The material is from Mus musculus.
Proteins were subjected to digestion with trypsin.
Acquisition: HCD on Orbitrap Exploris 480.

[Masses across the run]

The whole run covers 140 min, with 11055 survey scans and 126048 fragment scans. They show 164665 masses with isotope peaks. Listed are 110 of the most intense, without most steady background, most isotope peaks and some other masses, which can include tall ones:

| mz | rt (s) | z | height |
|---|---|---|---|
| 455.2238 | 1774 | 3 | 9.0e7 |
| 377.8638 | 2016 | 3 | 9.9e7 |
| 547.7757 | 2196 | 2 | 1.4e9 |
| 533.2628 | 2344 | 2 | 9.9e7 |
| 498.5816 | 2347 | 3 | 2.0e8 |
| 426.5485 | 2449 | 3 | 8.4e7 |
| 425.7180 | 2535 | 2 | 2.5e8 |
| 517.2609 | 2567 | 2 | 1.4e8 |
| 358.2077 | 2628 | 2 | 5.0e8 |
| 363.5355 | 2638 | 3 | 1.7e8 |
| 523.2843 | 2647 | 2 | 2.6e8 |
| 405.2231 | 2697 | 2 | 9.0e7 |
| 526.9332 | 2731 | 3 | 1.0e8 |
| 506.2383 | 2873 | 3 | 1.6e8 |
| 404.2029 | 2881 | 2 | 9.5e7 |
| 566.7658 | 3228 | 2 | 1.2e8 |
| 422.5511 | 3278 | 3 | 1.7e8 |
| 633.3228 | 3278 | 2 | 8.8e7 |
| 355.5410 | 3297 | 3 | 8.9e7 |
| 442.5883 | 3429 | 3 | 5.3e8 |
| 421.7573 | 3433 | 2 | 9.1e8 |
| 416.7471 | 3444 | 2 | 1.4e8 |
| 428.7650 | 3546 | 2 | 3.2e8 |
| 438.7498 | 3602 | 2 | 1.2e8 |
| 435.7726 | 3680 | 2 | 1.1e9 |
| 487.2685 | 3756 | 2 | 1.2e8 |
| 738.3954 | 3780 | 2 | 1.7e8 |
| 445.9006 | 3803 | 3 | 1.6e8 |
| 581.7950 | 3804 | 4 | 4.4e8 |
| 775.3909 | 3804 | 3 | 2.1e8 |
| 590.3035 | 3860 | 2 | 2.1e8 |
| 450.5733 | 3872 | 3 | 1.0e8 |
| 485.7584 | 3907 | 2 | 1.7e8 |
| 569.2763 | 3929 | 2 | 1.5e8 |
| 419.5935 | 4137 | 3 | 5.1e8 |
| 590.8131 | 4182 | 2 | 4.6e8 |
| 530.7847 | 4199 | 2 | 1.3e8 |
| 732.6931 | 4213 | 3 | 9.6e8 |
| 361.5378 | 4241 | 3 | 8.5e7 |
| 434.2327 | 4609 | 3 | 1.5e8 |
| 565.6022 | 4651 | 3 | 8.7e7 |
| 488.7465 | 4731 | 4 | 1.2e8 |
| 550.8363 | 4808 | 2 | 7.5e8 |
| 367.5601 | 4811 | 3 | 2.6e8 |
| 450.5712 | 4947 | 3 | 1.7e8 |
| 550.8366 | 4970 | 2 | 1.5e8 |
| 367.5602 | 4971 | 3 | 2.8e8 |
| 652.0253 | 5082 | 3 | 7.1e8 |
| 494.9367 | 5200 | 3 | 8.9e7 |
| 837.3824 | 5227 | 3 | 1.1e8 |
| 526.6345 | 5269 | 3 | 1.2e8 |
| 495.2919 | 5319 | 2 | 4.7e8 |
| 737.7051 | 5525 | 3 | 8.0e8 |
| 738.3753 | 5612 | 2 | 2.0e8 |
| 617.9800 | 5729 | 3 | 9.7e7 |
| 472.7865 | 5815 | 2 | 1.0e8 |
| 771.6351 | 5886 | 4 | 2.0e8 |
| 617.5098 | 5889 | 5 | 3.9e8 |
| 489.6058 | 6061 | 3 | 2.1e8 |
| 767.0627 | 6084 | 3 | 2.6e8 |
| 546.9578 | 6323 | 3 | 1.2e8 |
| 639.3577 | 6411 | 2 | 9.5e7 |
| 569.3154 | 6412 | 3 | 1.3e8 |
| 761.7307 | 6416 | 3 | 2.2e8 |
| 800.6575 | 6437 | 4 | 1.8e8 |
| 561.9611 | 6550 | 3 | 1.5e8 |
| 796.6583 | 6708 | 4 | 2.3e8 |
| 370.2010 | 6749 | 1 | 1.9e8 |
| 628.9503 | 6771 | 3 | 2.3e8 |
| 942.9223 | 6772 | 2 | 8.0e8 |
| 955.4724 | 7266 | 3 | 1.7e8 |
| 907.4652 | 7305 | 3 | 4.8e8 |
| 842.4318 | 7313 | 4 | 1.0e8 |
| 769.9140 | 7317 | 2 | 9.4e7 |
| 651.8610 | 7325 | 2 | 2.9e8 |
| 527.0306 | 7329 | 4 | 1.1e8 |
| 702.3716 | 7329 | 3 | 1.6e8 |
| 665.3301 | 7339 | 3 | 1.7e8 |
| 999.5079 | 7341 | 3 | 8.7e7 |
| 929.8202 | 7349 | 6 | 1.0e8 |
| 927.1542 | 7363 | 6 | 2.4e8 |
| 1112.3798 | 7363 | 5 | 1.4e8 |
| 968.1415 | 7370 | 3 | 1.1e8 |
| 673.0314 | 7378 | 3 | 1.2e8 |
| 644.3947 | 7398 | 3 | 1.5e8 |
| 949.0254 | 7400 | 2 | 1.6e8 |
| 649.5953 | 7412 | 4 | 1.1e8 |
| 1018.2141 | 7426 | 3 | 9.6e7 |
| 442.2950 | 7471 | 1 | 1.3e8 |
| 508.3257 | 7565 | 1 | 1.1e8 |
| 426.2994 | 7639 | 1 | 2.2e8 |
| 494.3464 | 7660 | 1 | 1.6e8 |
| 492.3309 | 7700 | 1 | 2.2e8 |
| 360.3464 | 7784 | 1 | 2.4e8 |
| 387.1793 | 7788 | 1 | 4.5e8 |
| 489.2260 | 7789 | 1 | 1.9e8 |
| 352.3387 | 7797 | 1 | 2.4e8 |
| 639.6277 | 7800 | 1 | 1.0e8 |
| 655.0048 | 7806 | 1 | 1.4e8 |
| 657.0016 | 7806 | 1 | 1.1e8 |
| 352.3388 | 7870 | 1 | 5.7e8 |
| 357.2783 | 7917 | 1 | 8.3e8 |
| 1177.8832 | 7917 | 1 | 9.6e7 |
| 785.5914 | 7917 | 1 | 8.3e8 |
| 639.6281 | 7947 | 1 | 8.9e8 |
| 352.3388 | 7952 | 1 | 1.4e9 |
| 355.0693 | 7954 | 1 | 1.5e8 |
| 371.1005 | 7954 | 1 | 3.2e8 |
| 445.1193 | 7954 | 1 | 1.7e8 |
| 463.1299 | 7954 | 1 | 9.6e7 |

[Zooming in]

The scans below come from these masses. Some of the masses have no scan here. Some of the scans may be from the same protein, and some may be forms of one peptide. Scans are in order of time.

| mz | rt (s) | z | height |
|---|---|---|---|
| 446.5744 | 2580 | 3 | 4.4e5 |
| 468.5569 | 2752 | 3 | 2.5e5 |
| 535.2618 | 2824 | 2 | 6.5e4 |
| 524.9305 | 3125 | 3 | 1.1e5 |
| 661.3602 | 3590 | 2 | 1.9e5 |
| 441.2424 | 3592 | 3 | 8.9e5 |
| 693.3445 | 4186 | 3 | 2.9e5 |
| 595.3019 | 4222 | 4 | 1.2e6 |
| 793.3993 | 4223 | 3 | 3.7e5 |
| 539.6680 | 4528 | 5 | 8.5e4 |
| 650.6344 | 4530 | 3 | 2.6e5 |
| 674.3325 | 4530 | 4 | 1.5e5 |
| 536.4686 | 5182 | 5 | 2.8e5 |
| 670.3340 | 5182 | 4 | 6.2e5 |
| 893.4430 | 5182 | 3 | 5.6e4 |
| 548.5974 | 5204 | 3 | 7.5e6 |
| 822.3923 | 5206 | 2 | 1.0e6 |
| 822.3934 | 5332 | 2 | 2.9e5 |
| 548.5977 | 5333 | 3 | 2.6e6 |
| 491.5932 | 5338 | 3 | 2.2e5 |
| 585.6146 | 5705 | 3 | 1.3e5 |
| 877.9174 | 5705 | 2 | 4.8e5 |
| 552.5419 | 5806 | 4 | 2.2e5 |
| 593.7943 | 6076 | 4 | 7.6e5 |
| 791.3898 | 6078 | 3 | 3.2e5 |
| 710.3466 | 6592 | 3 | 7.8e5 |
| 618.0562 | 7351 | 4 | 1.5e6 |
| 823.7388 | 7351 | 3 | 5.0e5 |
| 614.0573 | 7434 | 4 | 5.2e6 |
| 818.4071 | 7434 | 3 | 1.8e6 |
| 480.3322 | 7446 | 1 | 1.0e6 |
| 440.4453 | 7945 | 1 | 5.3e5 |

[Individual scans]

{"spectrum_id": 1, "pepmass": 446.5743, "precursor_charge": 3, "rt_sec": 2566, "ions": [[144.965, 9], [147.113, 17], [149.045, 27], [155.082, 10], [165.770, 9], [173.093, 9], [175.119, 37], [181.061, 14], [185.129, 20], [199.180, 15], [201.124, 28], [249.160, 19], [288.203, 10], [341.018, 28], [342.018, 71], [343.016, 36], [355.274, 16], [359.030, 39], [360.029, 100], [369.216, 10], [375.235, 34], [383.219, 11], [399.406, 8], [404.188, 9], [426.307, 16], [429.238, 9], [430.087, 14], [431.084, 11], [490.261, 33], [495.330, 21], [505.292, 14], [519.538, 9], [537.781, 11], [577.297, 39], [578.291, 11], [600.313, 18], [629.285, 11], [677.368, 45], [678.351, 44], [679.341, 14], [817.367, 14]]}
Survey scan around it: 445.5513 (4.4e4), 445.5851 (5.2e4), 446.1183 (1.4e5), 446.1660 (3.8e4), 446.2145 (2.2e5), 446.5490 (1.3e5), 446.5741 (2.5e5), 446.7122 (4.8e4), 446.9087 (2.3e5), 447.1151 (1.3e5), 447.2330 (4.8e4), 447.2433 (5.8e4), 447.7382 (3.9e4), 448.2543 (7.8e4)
Likeliest peptide: KLIASM(+15.99)TSDSLR
Assignment confidence: very high
Close rivals: n/a
From: Coagulation factor XIII A chain (F13a1, Q8BH61)
Annotation: {"678.35": "y6", "577.30": "y5", "175.12": "y1", "375.24": "y3", "490.26": "y4", "495.33": "b5-H2O", "355.27": "b3", "426.31": "b4", "288.20": "y2", "404.19": "y7-H2O++"}

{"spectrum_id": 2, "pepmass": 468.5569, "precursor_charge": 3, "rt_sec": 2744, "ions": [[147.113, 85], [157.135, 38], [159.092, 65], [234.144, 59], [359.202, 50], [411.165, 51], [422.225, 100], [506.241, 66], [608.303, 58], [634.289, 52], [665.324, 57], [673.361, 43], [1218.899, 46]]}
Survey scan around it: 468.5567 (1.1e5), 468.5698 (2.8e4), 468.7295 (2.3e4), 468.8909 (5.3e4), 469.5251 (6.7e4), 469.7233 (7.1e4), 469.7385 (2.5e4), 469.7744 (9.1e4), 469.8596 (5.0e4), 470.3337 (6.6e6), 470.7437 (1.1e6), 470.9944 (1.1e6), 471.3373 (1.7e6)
Likeliest peptide: DGHTLQSGWTSSK
Assignment confidence: very high
Close rivals: n/a
From: Fc receptor-like S, scavenger receptor (Fcrl2, Q91YK7)
Annotation: {"422.23": "y4", "147.11": "y1", "506.24": "b5-H2O", "159.09": "imm(W)", "234.14": "y2", "608.30": "y5", "665.32": "y6", "634.29": "b6-H2O", "411.17": "b4"}

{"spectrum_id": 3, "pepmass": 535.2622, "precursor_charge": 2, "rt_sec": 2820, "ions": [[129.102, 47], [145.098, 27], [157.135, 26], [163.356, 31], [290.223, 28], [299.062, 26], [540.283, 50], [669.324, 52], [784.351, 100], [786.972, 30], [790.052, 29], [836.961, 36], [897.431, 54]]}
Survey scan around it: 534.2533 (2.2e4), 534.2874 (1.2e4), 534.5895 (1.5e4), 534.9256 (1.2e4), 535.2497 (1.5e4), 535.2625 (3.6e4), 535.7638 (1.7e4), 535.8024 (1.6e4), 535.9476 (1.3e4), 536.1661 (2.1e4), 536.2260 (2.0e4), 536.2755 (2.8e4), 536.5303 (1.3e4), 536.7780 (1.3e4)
Likeliest peptide: ATLDEYTTR
Assignment confidence: very high
Close rivals: n/a
From: Nuclear respiratory factor 1 (Nrf1, Q9WU00)
Annotation: {"784.35": "y6", "897.43": "y7", "669.32": "y5", "540.28": "y4", "145.10": "a2"}

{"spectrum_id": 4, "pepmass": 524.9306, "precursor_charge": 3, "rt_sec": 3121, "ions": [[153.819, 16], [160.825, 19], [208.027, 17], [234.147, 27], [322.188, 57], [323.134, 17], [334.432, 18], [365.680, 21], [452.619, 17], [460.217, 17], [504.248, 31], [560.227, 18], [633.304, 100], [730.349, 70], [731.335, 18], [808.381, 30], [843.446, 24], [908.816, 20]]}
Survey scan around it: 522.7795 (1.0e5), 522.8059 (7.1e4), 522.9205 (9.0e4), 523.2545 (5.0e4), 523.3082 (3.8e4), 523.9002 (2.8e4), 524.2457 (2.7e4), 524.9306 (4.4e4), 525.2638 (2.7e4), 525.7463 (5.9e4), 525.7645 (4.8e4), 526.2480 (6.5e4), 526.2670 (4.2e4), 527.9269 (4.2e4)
Likeliest peptide: RFEAEPLPENTNR
Assignment confidence: high
Close rivals: n/a
From: Phosphatidylinositol 4-kinase type 2-alpha (Pi4k2a, Q2TBE6)
Annotation: {"633.30": "b5", "730.35": "b6", "504.25": "b4", "843.45": "b7", "365.68": "b6++"}

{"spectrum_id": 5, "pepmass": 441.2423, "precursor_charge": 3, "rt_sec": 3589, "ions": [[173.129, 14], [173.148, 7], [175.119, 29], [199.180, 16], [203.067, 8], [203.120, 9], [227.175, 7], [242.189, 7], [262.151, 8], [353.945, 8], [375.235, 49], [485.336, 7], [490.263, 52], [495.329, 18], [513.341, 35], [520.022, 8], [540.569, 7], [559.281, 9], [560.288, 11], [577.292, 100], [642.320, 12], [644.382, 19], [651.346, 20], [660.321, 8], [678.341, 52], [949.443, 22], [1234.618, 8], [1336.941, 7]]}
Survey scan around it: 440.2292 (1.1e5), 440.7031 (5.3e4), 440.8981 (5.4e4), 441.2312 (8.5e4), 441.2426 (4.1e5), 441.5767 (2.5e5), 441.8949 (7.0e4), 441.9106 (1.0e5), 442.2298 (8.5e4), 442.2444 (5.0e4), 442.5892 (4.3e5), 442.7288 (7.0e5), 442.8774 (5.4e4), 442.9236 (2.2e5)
Compared with scan 1, this peptide measures about 16.00 Da lighter. Shared peaks include that scan's y1, y3, y4, y5 and y6.
Likeliest peptide: KLIASMTSDSLR
Assignment confidence: very high
Close rivals: n/a
From: Coagulation factor XIII A chain (F13a1, Q8BH61)
Annotation: {"577.29": "y5", "490.26": "y4", "678.34": "y6", "375.24": "y3", "513.34": "b5", "175.12": "y1", "949.44": "y9-H2O", "644.38": "b6", "495.33": "b5-H2O", "199.18": "int. LI-CO", "559.28": "y5-H2O", "203.07": "int. SD", "227.18": "int. LI", "242.19": "b2"}

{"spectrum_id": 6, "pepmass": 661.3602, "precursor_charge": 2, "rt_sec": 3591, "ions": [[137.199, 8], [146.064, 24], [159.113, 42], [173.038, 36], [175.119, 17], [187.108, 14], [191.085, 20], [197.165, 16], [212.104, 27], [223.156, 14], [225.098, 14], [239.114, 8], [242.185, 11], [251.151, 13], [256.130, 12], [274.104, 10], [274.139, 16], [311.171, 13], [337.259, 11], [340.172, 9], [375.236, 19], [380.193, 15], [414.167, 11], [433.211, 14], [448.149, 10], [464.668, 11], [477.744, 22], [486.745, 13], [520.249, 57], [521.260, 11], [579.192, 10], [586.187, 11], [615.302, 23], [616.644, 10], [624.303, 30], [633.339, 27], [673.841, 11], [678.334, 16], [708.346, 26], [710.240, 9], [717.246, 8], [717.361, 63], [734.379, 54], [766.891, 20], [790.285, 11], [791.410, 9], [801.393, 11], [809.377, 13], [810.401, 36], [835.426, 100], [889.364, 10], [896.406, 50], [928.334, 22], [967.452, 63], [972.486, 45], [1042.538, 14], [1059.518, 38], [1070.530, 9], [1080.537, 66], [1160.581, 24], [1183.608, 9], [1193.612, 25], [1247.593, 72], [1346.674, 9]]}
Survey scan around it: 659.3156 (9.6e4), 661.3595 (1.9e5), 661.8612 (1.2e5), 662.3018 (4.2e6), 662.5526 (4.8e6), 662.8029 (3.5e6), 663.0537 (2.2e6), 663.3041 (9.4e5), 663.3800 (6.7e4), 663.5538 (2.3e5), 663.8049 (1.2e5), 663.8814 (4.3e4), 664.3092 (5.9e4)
The same neutral mass as scan 5, in a different charge state and at about the same time. Shared peaks include scan 5's b2, y1, y3 and y6.
Likeliest peptide: KLIASMTSDSLR
Assignment confidence: very high
Close rivals: n/a
From: Coagulation factor XIII A chain (F13a1, Q8BH61)
Annotation: {"1080.54": "y10", "967.45": "y9", "896.41": "y8", "1193.61": "y11", "375.24": "y3", "175.12": "y1", "678.33": "y6", "809.38": "y7", "337.26": "b3-H2O", "242.19": "b2"}

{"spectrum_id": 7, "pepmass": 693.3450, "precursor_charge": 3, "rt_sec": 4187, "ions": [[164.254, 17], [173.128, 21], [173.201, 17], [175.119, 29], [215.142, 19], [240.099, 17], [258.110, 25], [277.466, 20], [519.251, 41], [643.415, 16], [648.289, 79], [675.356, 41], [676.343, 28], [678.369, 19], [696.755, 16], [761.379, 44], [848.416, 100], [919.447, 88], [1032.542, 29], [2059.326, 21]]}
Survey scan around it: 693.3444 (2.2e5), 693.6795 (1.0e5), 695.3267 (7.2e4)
Likeliest peptide: QELTEKDTTIASLEETNR
Assignment confidence: high
Close rivals: n/a
From: Rho-associated protein kinase 2 (Rock2, P70336)
Annotation: {"848.42": "y7", "919.45": "y8", "648.29": "y5", "761.38": "y6", "519.25": "y4", "175.12": "y1", "1032.54": "y9", "258.11": "b2", "240.10": "b2-H2O"}

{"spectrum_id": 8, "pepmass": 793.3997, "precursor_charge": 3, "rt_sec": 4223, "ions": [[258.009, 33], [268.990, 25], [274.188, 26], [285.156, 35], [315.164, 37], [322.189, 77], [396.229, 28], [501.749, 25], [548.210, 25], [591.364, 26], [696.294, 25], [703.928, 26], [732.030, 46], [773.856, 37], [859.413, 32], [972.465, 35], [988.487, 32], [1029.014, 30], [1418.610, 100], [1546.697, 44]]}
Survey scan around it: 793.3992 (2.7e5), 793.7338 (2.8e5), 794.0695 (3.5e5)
Likeliest peptide: LAHLGVQIKGEDEEDNNLEVR
Assignment confidence: high
Close rivals: n/a
From: Dolichyl-diphosphooligosaccharide--protein glycosyltransferase subunit 1 (Rpn1, Q91YQ5)
Annotation: {"1418.61": "y12", "322.19": "b3", "732.03": "y19+++", "1546.70": "y13", "773.86": "y13++", "315.16": "int. KGE", "285.16": "int. GVQ", "972.47": "y17++", "1029.01": "y18++", "274.19": "y2", "591.36": "b6"}

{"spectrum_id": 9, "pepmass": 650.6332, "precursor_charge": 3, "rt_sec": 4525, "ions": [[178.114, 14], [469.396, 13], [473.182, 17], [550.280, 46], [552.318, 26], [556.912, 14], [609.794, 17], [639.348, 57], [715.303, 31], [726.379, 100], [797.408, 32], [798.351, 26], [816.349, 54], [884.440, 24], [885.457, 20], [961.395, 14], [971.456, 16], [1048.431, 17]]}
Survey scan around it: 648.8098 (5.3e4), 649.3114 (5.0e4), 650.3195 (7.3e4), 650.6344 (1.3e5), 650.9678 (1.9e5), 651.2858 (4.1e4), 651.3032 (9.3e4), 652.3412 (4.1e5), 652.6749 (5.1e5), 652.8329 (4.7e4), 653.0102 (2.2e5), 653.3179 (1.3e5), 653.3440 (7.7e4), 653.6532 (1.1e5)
Likeliest peptide: DGYHIETYSSASSYTIR
Assignment confidence: very high
Close rivals: n/a
From: Fc receptor-like S, scavenger receptor (Fcrl2, Q91YK7)
Annotation: {"726.38": "y6", "639.35": "y5", "816.35": "b7", "797.41": "y7", "715.30": "b6", "552.32": "y4", "798.35": "b7-H2O", "884.44": "y8", "1048.43": "b9-H2O", "473.18": "b4", "609.79": "y11-NH3++", "961.40": "b8-H2O"}

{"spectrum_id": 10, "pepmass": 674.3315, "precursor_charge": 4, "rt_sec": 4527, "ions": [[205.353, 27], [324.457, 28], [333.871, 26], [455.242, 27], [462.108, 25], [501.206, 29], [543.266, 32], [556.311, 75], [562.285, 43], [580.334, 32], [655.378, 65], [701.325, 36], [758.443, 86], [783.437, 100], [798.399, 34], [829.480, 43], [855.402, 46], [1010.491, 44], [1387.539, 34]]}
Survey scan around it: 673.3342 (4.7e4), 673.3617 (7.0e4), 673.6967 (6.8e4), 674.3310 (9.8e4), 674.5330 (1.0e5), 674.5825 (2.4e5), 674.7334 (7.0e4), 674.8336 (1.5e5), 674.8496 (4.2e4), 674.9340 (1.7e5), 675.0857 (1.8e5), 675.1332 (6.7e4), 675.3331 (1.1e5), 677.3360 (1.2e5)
Likeliest peptide: KENALVQMADGSQAQLAM(+15.99)SHLNGHK
Assignment confidence: high
Close rivals: n/a
From: Polypyrimidine tract-binding protein 1 (Ptbp1, P17225)
Annotation: {"783.44": "b7", "556.31": "b5", "655.38": "b6", "855.40": "y16++", "1010.49": "y9", "562.29": "y10++", "455.24": "y4"}

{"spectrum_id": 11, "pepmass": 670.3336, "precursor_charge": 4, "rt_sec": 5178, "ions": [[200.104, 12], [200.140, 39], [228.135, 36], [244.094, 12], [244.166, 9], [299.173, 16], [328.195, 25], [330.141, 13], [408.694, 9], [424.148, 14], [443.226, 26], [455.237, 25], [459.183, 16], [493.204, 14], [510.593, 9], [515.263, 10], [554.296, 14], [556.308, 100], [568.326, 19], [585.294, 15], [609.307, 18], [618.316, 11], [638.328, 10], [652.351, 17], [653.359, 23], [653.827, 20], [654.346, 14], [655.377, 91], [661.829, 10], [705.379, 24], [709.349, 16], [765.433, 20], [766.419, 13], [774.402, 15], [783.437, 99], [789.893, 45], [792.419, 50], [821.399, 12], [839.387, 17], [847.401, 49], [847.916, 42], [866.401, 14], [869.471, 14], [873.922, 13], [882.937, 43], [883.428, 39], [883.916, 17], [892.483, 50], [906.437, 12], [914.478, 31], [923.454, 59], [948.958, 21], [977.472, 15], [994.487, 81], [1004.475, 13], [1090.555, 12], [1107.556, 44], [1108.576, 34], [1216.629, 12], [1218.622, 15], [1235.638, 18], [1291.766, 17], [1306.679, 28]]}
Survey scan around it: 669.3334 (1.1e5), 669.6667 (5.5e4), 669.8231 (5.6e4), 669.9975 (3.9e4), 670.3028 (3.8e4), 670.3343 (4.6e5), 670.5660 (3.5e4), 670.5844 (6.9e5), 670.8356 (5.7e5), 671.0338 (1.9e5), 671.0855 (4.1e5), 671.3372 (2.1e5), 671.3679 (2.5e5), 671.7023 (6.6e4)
Relative to scan 10, the neutral mass is about 15.99 Da lighter. Shared peaks include scan 10's b5, b6, b7 and y4. Shifted by that mass, divided by the ion's charge: that scan's y9 to 994.49, y10++ to 554.30, y16++ to 847.40.
Likeliest peptide: KENALVQMADGSQAQLAMSHLNGHK
Assignment confidence: very high
Close rivals: n/a
From: Polypyrimidine tract-binding protein 1 (Ptbp1, P17225)
Annotation: {"556.31": "b5", "783.44": "b7", "655.38": "b6", "994.49": "y9", "923.45": "y8", "792.42": "y7", "847.40": "y16++", "789.89": "y15++", "1107.56": "y10", "882.94": "y17++", "200.14": "int. VQ-CO", "228.14": "int. VQ", "914.48": "b8", "1306.68": "y12", "443.23": "b4", "455.24": "y4", "328.20": "b6++", "705.38": "y6", "653.83": "y12++", "765.43": "b7-H2O", "568.33": "y5", "609.31": "y11-H2O++", "1235.64": "y11", "709.35": "y13-NH3++", "299.17": "int. NAL", "774.40": "y7-H2O", "977.47": "y9-NH3", "1218.62": "y11-NH3", "554.30": "y10++", "873.92": "y17-H2O++", "766.42": "b7-NH3", "244.09": "int. EN", "1090.56": "y10-NH3", "906.44": "y8-NH3", "200.10": "int. QA", "618.32": "y11++"}

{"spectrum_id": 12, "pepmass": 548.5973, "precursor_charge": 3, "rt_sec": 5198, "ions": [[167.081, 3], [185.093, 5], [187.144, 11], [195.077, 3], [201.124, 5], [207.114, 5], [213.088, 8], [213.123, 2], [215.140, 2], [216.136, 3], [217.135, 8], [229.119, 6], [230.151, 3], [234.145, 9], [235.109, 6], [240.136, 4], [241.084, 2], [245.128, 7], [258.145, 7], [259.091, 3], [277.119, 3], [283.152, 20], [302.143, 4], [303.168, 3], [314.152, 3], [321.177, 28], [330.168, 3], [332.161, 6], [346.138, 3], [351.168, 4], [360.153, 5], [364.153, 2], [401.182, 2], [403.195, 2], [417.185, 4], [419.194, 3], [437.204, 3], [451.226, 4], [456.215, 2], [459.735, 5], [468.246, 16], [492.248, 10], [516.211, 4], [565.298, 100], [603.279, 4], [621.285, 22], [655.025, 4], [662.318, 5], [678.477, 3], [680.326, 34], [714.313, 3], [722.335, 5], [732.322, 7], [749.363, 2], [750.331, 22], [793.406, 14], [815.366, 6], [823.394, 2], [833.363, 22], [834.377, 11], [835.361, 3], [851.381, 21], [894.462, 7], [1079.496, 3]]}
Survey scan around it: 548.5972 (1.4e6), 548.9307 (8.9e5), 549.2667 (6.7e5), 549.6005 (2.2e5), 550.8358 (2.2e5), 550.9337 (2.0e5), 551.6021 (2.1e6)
Likeliest peptide: KESFEETLDPFSSK
Assignment confidence: very high
Close rivals: n/a
From: Coagulation factor XIII A chain (F13a1, Q8BH61)
Annotation: {"565.30": "y5", "680.33": "y6", "321.18": "y3", "750.33": "b6", "621.29": "b5", "833.36": "b7-H2O", "851.38": "b7", "283.15": "y5++", "468.25": "y4", "793.41": "y7", "187.14": "int. TL-CO", "492.25": "b4", "234.15": "y2", "217.14": "int. PF-CO", "213.09": "int. DP", "732.32": "b6-H2O", "894.46": "y8", "245.13": "int. PF", "258.15": "b2", "235.11": "int. SF", "332.16": "int. PFS", "229.12": "int. LD", "185.09": "int. DP-CO", "201.12": "int. LD-CO", "207.11": "int. SF-CO", "360.15": "int. DPF", "722.34": "a6", "240.14": "b2-H2O", "417.19": "b7-H2O++", "302.14": "b5-H2O++", "603.28": "b5-H2O", "303.17": "y3-H2O", "419.19": "int. PFSS", "346.14": "int. ESF-H2O", "1079.50": "b9", "314.15": "int. PFS-H2O", "330.17": "int. TLD", "230.15": "a2", "259.09": "int. EE", "216.14": "y2-H2O", "277.12": "int. FE", "364.15": "int. ESF", "215.14": "int. TL", "241.08": "int. EE-H2O"}

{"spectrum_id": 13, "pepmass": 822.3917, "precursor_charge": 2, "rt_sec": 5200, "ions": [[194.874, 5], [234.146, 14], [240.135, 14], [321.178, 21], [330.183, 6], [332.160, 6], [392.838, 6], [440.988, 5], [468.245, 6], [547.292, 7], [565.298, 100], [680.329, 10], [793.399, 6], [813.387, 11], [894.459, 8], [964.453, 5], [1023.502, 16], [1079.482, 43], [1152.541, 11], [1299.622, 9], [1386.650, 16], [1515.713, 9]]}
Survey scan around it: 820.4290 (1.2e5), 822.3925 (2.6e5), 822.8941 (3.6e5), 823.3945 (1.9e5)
The same neutral mass as scan 12, at another charge and at about the same time. The peaks in common include scan 12's b9, y2, y3, y4, y5, y6, y7 and y8.
Likeliest peptide: KESFEETLDPFSSK
Assignment confidence: very high
Close rivals: n/a
From: Coagulation factor XIII A chain (F13a1, Q8BH61)
Annotation: {"565.30": "y5", "1079.48": "b9", "321.18": "y3", "1386.65": "y12", "1023.50": "y9", "234.15": "y2", "240.14": "b2-H2O", "1152.54": "y10", "813.39": "precursor-H2O++", "680.33": "y6", "1515.71": "y13", "1299.62": "y11", "894.46": "y8", "547.29": "y5-H2O", "468.25": "y4", "793.40": "y7", "332.16": "int. PFS", "964.45": "b8"}

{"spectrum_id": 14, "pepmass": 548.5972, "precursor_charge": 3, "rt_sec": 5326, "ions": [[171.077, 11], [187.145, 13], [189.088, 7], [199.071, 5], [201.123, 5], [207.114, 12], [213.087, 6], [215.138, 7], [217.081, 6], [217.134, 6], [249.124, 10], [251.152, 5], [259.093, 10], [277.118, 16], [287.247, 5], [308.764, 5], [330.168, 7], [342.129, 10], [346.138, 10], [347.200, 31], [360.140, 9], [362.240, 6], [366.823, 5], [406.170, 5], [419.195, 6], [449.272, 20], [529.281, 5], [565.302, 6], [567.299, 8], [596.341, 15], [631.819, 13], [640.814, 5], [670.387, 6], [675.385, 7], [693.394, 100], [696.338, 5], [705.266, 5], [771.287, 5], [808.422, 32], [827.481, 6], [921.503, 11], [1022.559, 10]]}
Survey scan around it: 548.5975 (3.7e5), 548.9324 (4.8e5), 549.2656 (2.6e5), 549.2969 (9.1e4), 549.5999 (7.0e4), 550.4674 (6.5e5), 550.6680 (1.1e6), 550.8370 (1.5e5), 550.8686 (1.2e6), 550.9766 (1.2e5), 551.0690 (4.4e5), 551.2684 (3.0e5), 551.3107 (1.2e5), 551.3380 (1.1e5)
Likeliest peptide: ESFEETLDPFSSKK
Assignment confidence: very high
Close rivals: n/a
From: Coagulation factor XIII A chain (F13a1, Q8BH61)
Annotation: {"693.39": "y6", "808.42": "y7", "347.20": "y6++", "449.27": "y4", "277.12": "int. FE", "596.34": "y5", "187.15": "int. TL-CO", "631.82": "y11-H2O++", "921.50": "y8", "259.09": "int. EE", "342.13": "int. EET-H2O", "346.14": "b3-H2O", "249.12": "int. FE-CO", "1022.56": "y9", "360.14": "int. EET", "567.30": "y10-H2O++", "675.39": "y6-H2O", "215.14": "int. TL", "330.17": "int. TLD", "189.09": "a2", "419.20": "int. PFSS", "213.09": "int. DP", "362.24": "y3", "217.08": "b2", "705.27": "b6-H2O", "199.07": "b2-H2O", "640.81": "y11++"}

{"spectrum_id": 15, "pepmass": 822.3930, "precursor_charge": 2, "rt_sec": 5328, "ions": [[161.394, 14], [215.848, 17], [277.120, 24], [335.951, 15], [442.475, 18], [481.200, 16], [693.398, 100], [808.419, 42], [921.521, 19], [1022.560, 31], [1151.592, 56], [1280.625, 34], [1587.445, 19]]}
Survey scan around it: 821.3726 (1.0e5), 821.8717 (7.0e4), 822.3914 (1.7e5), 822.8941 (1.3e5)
Same neutral mass as scan 14, in a different charge state and at about the same time. Shared peaks include that scan's y6, y7, y8 and y9.
Likeliest peptide: ESFEETLDPFSSKK
Assignment confidence: high
Close rivals: n/a
From: Coagulation factor XIII A chain (F13a1, Q8BH61)
Annotation: {"693.40": "y6", "1151.59": "y10", "808.42": "y7", "1280.63": "y11", "1022.56": "y9", "277.12": "int. FE", "921.52": "y8"}

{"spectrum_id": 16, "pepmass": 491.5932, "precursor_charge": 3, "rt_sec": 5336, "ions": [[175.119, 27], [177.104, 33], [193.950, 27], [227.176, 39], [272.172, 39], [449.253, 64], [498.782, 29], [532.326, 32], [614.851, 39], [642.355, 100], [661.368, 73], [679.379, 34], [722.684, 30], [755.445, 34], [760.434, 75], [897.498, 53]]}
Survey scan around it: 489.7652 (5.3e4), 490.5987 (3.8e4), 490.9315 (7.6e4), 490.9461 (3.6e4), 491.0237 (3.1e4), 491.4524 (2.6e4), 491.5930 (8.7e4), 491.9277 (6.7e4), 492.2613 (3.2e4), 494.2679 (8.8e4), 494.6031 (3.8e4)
Likeliest peptide: GTNGFVHVEFIPR
Assignment confidence: very high
Close rivals: n/a
From: Lymphocyte antigen 96 (Ly96, Q9JHF9)
Annotation: {"760.43": "y6", "661.37": "y5", "449.25": "y7++", "897.50": "y7", "272.17": "y2", "532.33": "y4", "498.78": "y8++", "175.12": "y1"}

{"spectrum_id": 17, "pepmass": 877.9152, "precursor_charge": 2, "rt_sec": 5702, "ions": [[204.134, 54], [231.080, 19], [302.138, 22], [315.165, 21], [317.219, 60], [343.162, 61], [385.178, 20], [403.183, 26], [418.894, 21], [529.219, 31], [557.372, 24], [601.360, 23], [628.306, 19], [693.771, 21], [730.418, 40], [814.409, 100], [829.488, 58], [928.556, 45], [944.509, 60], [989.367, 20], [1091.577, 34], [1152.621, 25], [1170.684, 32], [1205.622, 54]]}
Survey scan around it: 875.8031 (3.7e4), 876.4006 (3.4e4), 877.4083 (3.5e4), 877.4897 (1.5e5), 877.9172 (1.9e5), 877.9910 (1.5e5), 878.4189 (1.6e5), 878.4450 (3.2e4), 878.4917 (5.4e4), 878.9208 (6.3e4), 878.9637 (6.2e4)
Likeliest peptide: SDVTM(+15.99)NFDVENAVLGK
Assignment confidence: very high
Close rivals: n/a
From: Coagulation factor XIII A chain (F13a1, Q8BH61)
Annotation: {"343.16": "int. VEN", "944.51": "y9", "317.22": "y3", "829.49": "y8", "204.13": "y2", "1205.62": "y11", "730.42": "y7", "1091.58": "y10", "403.18": "b4", "601.36": "y6", "302.14": "b3", "385.18": "b4-H2O"}

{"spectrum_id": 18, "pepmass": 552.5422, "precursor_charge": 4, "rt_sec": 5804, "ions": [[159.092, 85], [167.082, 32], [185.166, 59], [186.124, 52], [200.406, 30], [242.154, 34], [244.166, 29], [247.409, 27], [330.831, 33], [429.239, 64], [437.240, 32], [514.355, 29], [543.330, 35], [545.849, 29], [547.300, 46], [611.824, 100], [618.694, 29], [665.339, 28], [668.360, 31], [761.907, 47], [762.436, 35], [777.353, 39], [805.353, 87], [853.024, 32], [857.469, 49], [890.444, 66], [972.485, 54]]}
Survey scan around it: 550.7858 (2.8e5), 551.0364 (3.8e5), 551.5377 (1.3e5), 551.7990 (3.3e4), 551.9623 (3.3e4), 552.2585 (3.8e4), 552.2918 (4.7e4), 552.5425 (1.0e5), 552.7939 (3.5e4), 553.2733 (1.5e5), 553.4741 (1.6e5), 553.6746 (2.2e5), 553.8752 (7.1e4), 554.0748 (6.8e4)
Likeliest peptide: ETLQNVWIHLDGPGVM(+15.99)RPK picked at isotope +1
Assignment confidence: high
Close rivals: n/a
From: Coagulation factor XIII A chain (F13a1, Q8BH61)
Annotation: {"611.82": "y11++", "159.09": "imm(W)", "429.24": "y8++", "972.49": "y9", "857.47": "y8", "547.30": "y4", "668.36": "y12++", "244.17": "y2"}

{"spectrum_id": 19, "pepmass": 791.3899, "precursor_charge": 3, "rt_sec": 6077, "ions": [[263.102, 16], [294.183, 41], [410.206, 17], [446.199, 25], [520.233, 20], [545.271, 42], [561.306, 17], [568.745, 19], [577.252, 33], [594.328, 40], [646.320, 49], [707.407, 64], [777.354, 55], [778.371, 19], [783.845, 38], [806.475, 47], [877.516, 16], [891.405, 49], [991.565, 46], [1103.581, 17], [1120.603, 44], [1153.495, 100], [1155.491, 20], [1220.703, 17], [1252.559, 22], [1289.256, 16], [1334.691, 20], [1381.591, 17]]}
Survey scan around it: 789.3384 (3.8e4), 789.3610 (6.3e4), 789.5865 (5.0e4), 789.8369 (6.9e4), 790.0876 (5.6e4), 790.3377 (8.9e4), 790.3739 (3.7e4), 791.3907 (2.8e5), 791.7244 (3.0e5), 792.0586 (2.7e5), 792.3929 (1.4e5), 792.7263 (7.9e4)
Likeliest peptide: SRSDVTMNFDVENAVLGKDFK
Assignment confidence: very high
Close rivals: n/a
From: Coagulation factor XIII A chain (F13a1, Q8BH61)
Annotation: {"1153.50": "b10", "707.41": "y6", "777.35": "b7", "891.41": "b8", "646.32": "b6", "806.48": "y7", "991.57": "y9", "1120.60": "y10", "545.27": "b5", "294.18": "y2", "594.33": "y5", "783.85": "b14++", "577.25": "b10++", "446.20": "b4", "1252.56": "b11", "1334.69": "y12", "568.75": "b10-NH3++", "1103.58": "y10-NH3", "1381.59": "b12", "877.52": "y8", "263.10": "int. FD"}

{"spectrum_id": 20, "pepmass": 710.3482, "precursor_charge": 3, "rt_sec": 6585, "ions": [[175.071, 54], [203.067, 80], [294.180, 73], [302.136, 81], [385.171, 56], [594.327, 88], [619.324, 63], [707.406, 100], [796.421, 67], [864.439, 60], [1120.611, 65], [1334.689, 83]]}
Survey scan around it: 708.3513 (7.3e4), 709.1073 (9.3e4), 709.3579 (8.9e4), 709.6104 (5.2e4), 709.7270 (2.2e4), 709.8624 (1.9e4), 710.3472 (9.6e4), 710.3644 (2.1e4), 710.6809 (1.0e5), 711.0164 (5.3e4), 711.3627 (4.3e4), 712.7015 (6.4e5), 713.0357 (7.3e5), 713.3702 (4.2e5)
Relative to scan 19, the neutral mass is about 243.13 Da lighter. Recurring here: scan 19's y2, y5, y6, y10 and y12.
Likeliest peptide: SDVTMNFDVENAVLGKDFK
Assignment confidence: high
Close rivals: n/a
From: Coagulation factor XIII A chain (F13a1, Q8BH61)
Annotation: {"707.41": "y6", "594.33": "y5", "1334.69": "y12", "302.14": "b3", "203.07": "b2", "294.18": "y2", "1120.61": "y10", "385.17": "b4-H2O", "175.07": "a2"}

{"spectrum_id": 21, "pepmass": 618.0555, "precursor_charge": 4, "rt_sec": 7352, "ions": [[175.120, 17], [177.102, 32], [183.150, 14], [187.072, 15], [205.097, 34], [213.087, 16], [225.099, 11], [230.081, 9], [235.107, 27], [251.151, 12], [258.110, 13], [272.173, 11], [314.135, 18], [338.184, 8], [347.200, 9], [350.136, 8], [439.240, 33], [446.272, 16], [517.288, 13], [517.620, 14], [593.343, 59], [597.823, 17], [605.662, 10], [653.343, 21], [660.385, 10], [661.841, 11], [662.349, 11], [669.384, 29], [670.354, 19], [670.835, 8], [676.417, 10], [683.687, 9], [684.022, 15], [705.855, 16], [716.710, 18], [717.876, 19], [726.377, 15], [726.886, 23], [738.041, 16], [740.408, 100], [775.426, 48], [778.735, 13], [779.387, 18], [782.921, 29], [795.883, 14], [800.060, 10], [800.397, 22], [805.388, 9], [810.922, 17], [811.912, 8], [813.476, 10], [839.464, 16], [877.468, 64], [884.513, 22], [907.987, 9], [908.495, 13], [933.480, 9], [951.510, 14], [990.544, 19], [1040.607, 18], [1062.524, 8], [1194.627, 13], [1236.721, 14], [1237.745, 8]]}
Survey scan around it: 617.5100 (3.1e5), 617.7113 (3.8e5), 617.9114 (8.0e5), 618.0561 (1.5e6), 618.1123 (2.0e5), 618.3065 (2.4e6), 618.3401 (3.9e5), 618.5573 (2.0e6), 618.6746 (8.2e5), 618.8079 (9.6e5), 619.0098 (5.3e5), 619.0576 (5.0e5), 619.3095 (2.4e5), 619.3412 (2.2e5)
Likeliest peptide: AGEYM(+15.99)SHLLEQGFLHFFVTAR
Assignment confidence: very high
Close rivals: n/a
From: Coagulation factor XIII A chain (F13a1, Q8BH61)
Annotation: {"740.41": "y6", "877.47": "y7", "593.34": "y5", "205.10": "int. GF", "439.24": "y7++", "177.10": "int. GF-CO", "782.92": "y13++", "800.40": "y20+++ iso1", "653.34": "y11-NH3++", "990.54": "y8", "597.82": "y10++", "175.12": "y1", "446.27": "y4", "738.04": "y18+++", "839.46": "y14++", "726.38": "y12++", "187.07": "int. GE", "684.02": "y17+++ iso1", "951.51": "y16++", "1194.63": "y10", "258.11": "b3", "908.50": "y15++ iso1", "251.15": "int. HL", "662.35": "y11++ iso1", "225.10": "int. SH", "661.84": "y11++", "605.66": "y15+++", "800.06": "y20+++", "683.69": "y17+++", "347.20": "y3", "907.99": "y15++", "350.14": "int. GEY", "338.18": "int. SHL"}

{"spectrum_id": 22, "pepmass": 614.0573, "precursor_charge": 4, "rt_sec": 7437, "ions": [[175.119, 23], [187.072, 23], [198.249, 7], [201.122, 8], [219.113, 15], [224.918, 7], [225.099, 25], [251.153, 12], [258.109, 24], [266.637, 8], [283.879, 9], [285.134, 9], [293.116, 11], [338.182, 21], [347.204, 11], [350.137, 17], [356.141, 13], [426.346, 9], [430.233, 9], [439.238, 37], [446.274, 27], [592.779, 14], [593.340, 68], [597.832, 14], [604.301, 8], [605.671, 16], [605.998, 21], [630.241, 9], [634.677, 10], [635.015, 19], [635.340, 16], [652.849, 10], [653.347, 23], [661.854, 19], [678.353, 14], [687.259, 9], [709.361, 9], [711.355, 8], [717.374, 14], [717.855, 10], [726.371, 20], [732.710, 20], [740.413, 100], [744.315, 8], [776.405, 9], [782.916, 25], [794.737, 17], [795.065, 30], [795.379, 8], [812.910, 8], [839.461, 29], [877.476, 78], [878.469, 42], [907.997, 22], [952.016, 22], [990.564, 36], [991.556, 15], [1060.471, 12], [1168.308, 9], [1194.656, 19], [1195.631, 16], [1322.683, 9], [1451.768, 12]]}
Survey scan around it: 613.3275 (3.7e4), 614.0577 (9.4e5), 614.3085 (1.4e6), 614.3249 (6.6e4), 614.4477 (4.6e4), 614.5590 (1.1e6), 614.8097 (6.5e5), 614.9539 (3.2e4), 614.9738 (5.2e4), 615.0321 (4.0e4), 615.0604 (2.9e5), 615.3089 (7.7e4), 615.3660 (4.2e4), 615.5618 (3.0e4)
Against scan 21, this peptide measures about 15.99 Da lighter. Recurring here: scan 21's y8, y10++, y11++, y12++, y13++, y14++, y15++ and y15+++. Shifted by that mass, divided by the ion's charge: that scan's y17+++ to 678.35, y18+++ to 732.71, y20+++ to 794.74.
Likeliest peptide: AGEYMSHLLEQGFLHFFVTAR
Assignment confidence: very high
Close rivals: n/a
From: Coagulation factor XIII A chain (F13a1, Q8BH61)
Annotation: {"740.41": "y6", "877.48": "y7", "593.34": "y5", "439.24": "y7++", "990.56": "y8", "795.07": "y20+++ iso1", "839.46": "y14++", "446.27": "y4", "225.10": "int. SH", "782.92": "y13++", "258.11": "b3", "653.35": "y11-NH3++", "187.07": "int. GE", "175.12": "y1", "908.00": "y15++", "338.18": "int. SHL", "726.37": "y12++", "732.71": "y18+++", "1194.66": "y10", "635.02": "y16+++ iso1", "661.85": "y11++", "794.74": "y20+++", "350.14": "int. GEY", "605.67": "y15+++", "717.37": "y12-H2O++", "597.83": "y10++", "678.35": "y17+++", "356.14": "int. MSH", "1451.77": "y12", "251.15": "int. HL", "293.12": "int. EY", "347.20": "y3", "634.68": "y16+++", "652.85": "y11-H2O++", "717.86": "y12-NH3++", "285.13": "int. HF", "1322.68": "y11", "430.23": "y7-H2O++"}

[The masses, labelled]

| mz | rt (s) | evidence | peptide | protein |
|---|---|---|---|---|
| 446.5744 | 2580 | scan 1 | KLIASM(+15.99)TSDSLR | F13a1 |
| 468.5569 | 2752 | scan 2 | DGHTLQSGWTSSK | Fcrl2 |
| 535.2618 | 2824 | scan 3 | ATLDEYTTR | Nrf1 |
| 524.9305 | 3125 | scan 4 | RFEAEPLPENTNR | Pi4k2a |
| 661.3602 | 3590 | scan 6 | KLIASMTSDSLR | F13a1 |
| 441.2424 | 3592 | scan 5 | KLIASMTSDSLR | F13a1 |
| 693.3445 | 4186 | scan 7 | QELTEKDTTIASLEETNR | Rock2 |
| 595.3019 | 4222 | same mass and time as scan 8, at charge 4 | LAHLGVQIKGEDEEDNNLEVR | Rpn1 |
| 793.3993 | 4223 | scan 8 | LAHLGVQIKGEDEEDNNLEVR | Rpn1 |
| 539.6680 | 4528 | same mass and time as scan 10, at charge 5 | KENALVQMADGSQAQLAM(+15.99)SHLNGHK | Ptbp1 |
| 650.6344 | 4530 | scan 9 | DGYHIETYSSASSYTIR | Fcrl2 |
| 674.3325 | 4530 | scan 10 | KENALVQMADGSQAQLAM(+15.99)SHLNGHK | Ptbp1 |
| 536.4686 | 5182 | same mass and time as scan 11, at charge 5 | KENALVQMADGSQAQLAMSHLNGHK | Ptbp1 |
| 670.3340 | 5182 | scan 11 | KENALVQMADGSQAQLAMSHLNGHK | Ptbp1 |
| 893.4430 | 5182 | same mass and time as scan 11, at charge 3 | KENALVQMADGSQAQLAMSHLNGHK | Ptbp1 |
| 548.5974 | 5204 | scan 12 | KESFEETLDPFSSK | F13a1 |
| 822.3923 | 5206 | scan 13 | KESFEETLDPFSSK | F13a1 |
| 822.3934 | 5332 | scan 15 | ESFEETLDPFSSKK | F13a1 |
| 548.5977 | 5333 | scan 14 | ESFEETLDPFSSKK | F13a1 |
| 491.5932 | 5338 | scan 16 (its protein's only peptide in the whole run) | GTNGFVHVEFIPR | Ly96 (rests on one peptide) |
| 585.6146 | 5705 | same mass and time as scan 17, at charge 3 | SDVTM(+15.99)NFDVENAVLGK | F13a1 |
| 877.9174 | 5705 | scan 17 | SDVTM(+15.99)NFDVENAVLGK | F13a1 |
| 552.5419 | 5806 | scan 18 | ETLQNVWIHLDGPGVM(+15.99)RPK picked at isotope +1 | F13a1 |
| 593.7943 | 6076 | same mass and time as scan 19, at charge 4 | SRSDVTMNFDVENAVLGKDFK | F13a1 |
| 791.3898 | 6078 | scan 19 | SRSDVTMNFDVENAVLGKDFK | F13a1 |
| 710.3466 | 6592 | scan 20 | SDVTMNFDVENAVLGKDFK | F13a1 |
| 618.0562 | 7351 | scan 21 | AGEYM(+15.99)SHLLEQGFLHFFVTAR | F13a1 |
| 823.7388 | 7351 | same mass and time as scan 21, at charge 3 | AGEYM(+15.99)SHLLEQGFLHFFVTAR | F13a1 |
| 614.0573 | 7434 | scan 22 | AGEYMSHLLEQGFLHFFVTAR | F13a1 |
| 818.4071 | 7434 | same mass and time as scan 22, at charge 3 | AGEYMSHLLEQGFLHFFVTAR | F13a1 |
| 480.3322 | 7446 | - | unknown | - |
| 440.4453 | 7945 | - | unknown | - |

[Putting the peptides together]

- Scans 1, 5, 6, 12, 13, 14, 15, 17, 18, 19, 20, 21 and 22: 8 peptides of Coagulation factor XIII A chain (F13a1, Q8BH61). These scans cover residues 515-535, 571-585, 592-612, 659-677 and 705-716 of its 732 residues.
- Scans 2 and 9: 2 peptides of Fc receptor-like S, scavenger receptor (Fcrl2, Q91YK7). These scans cover residues 54-70 and 151-163 of its 509 residues.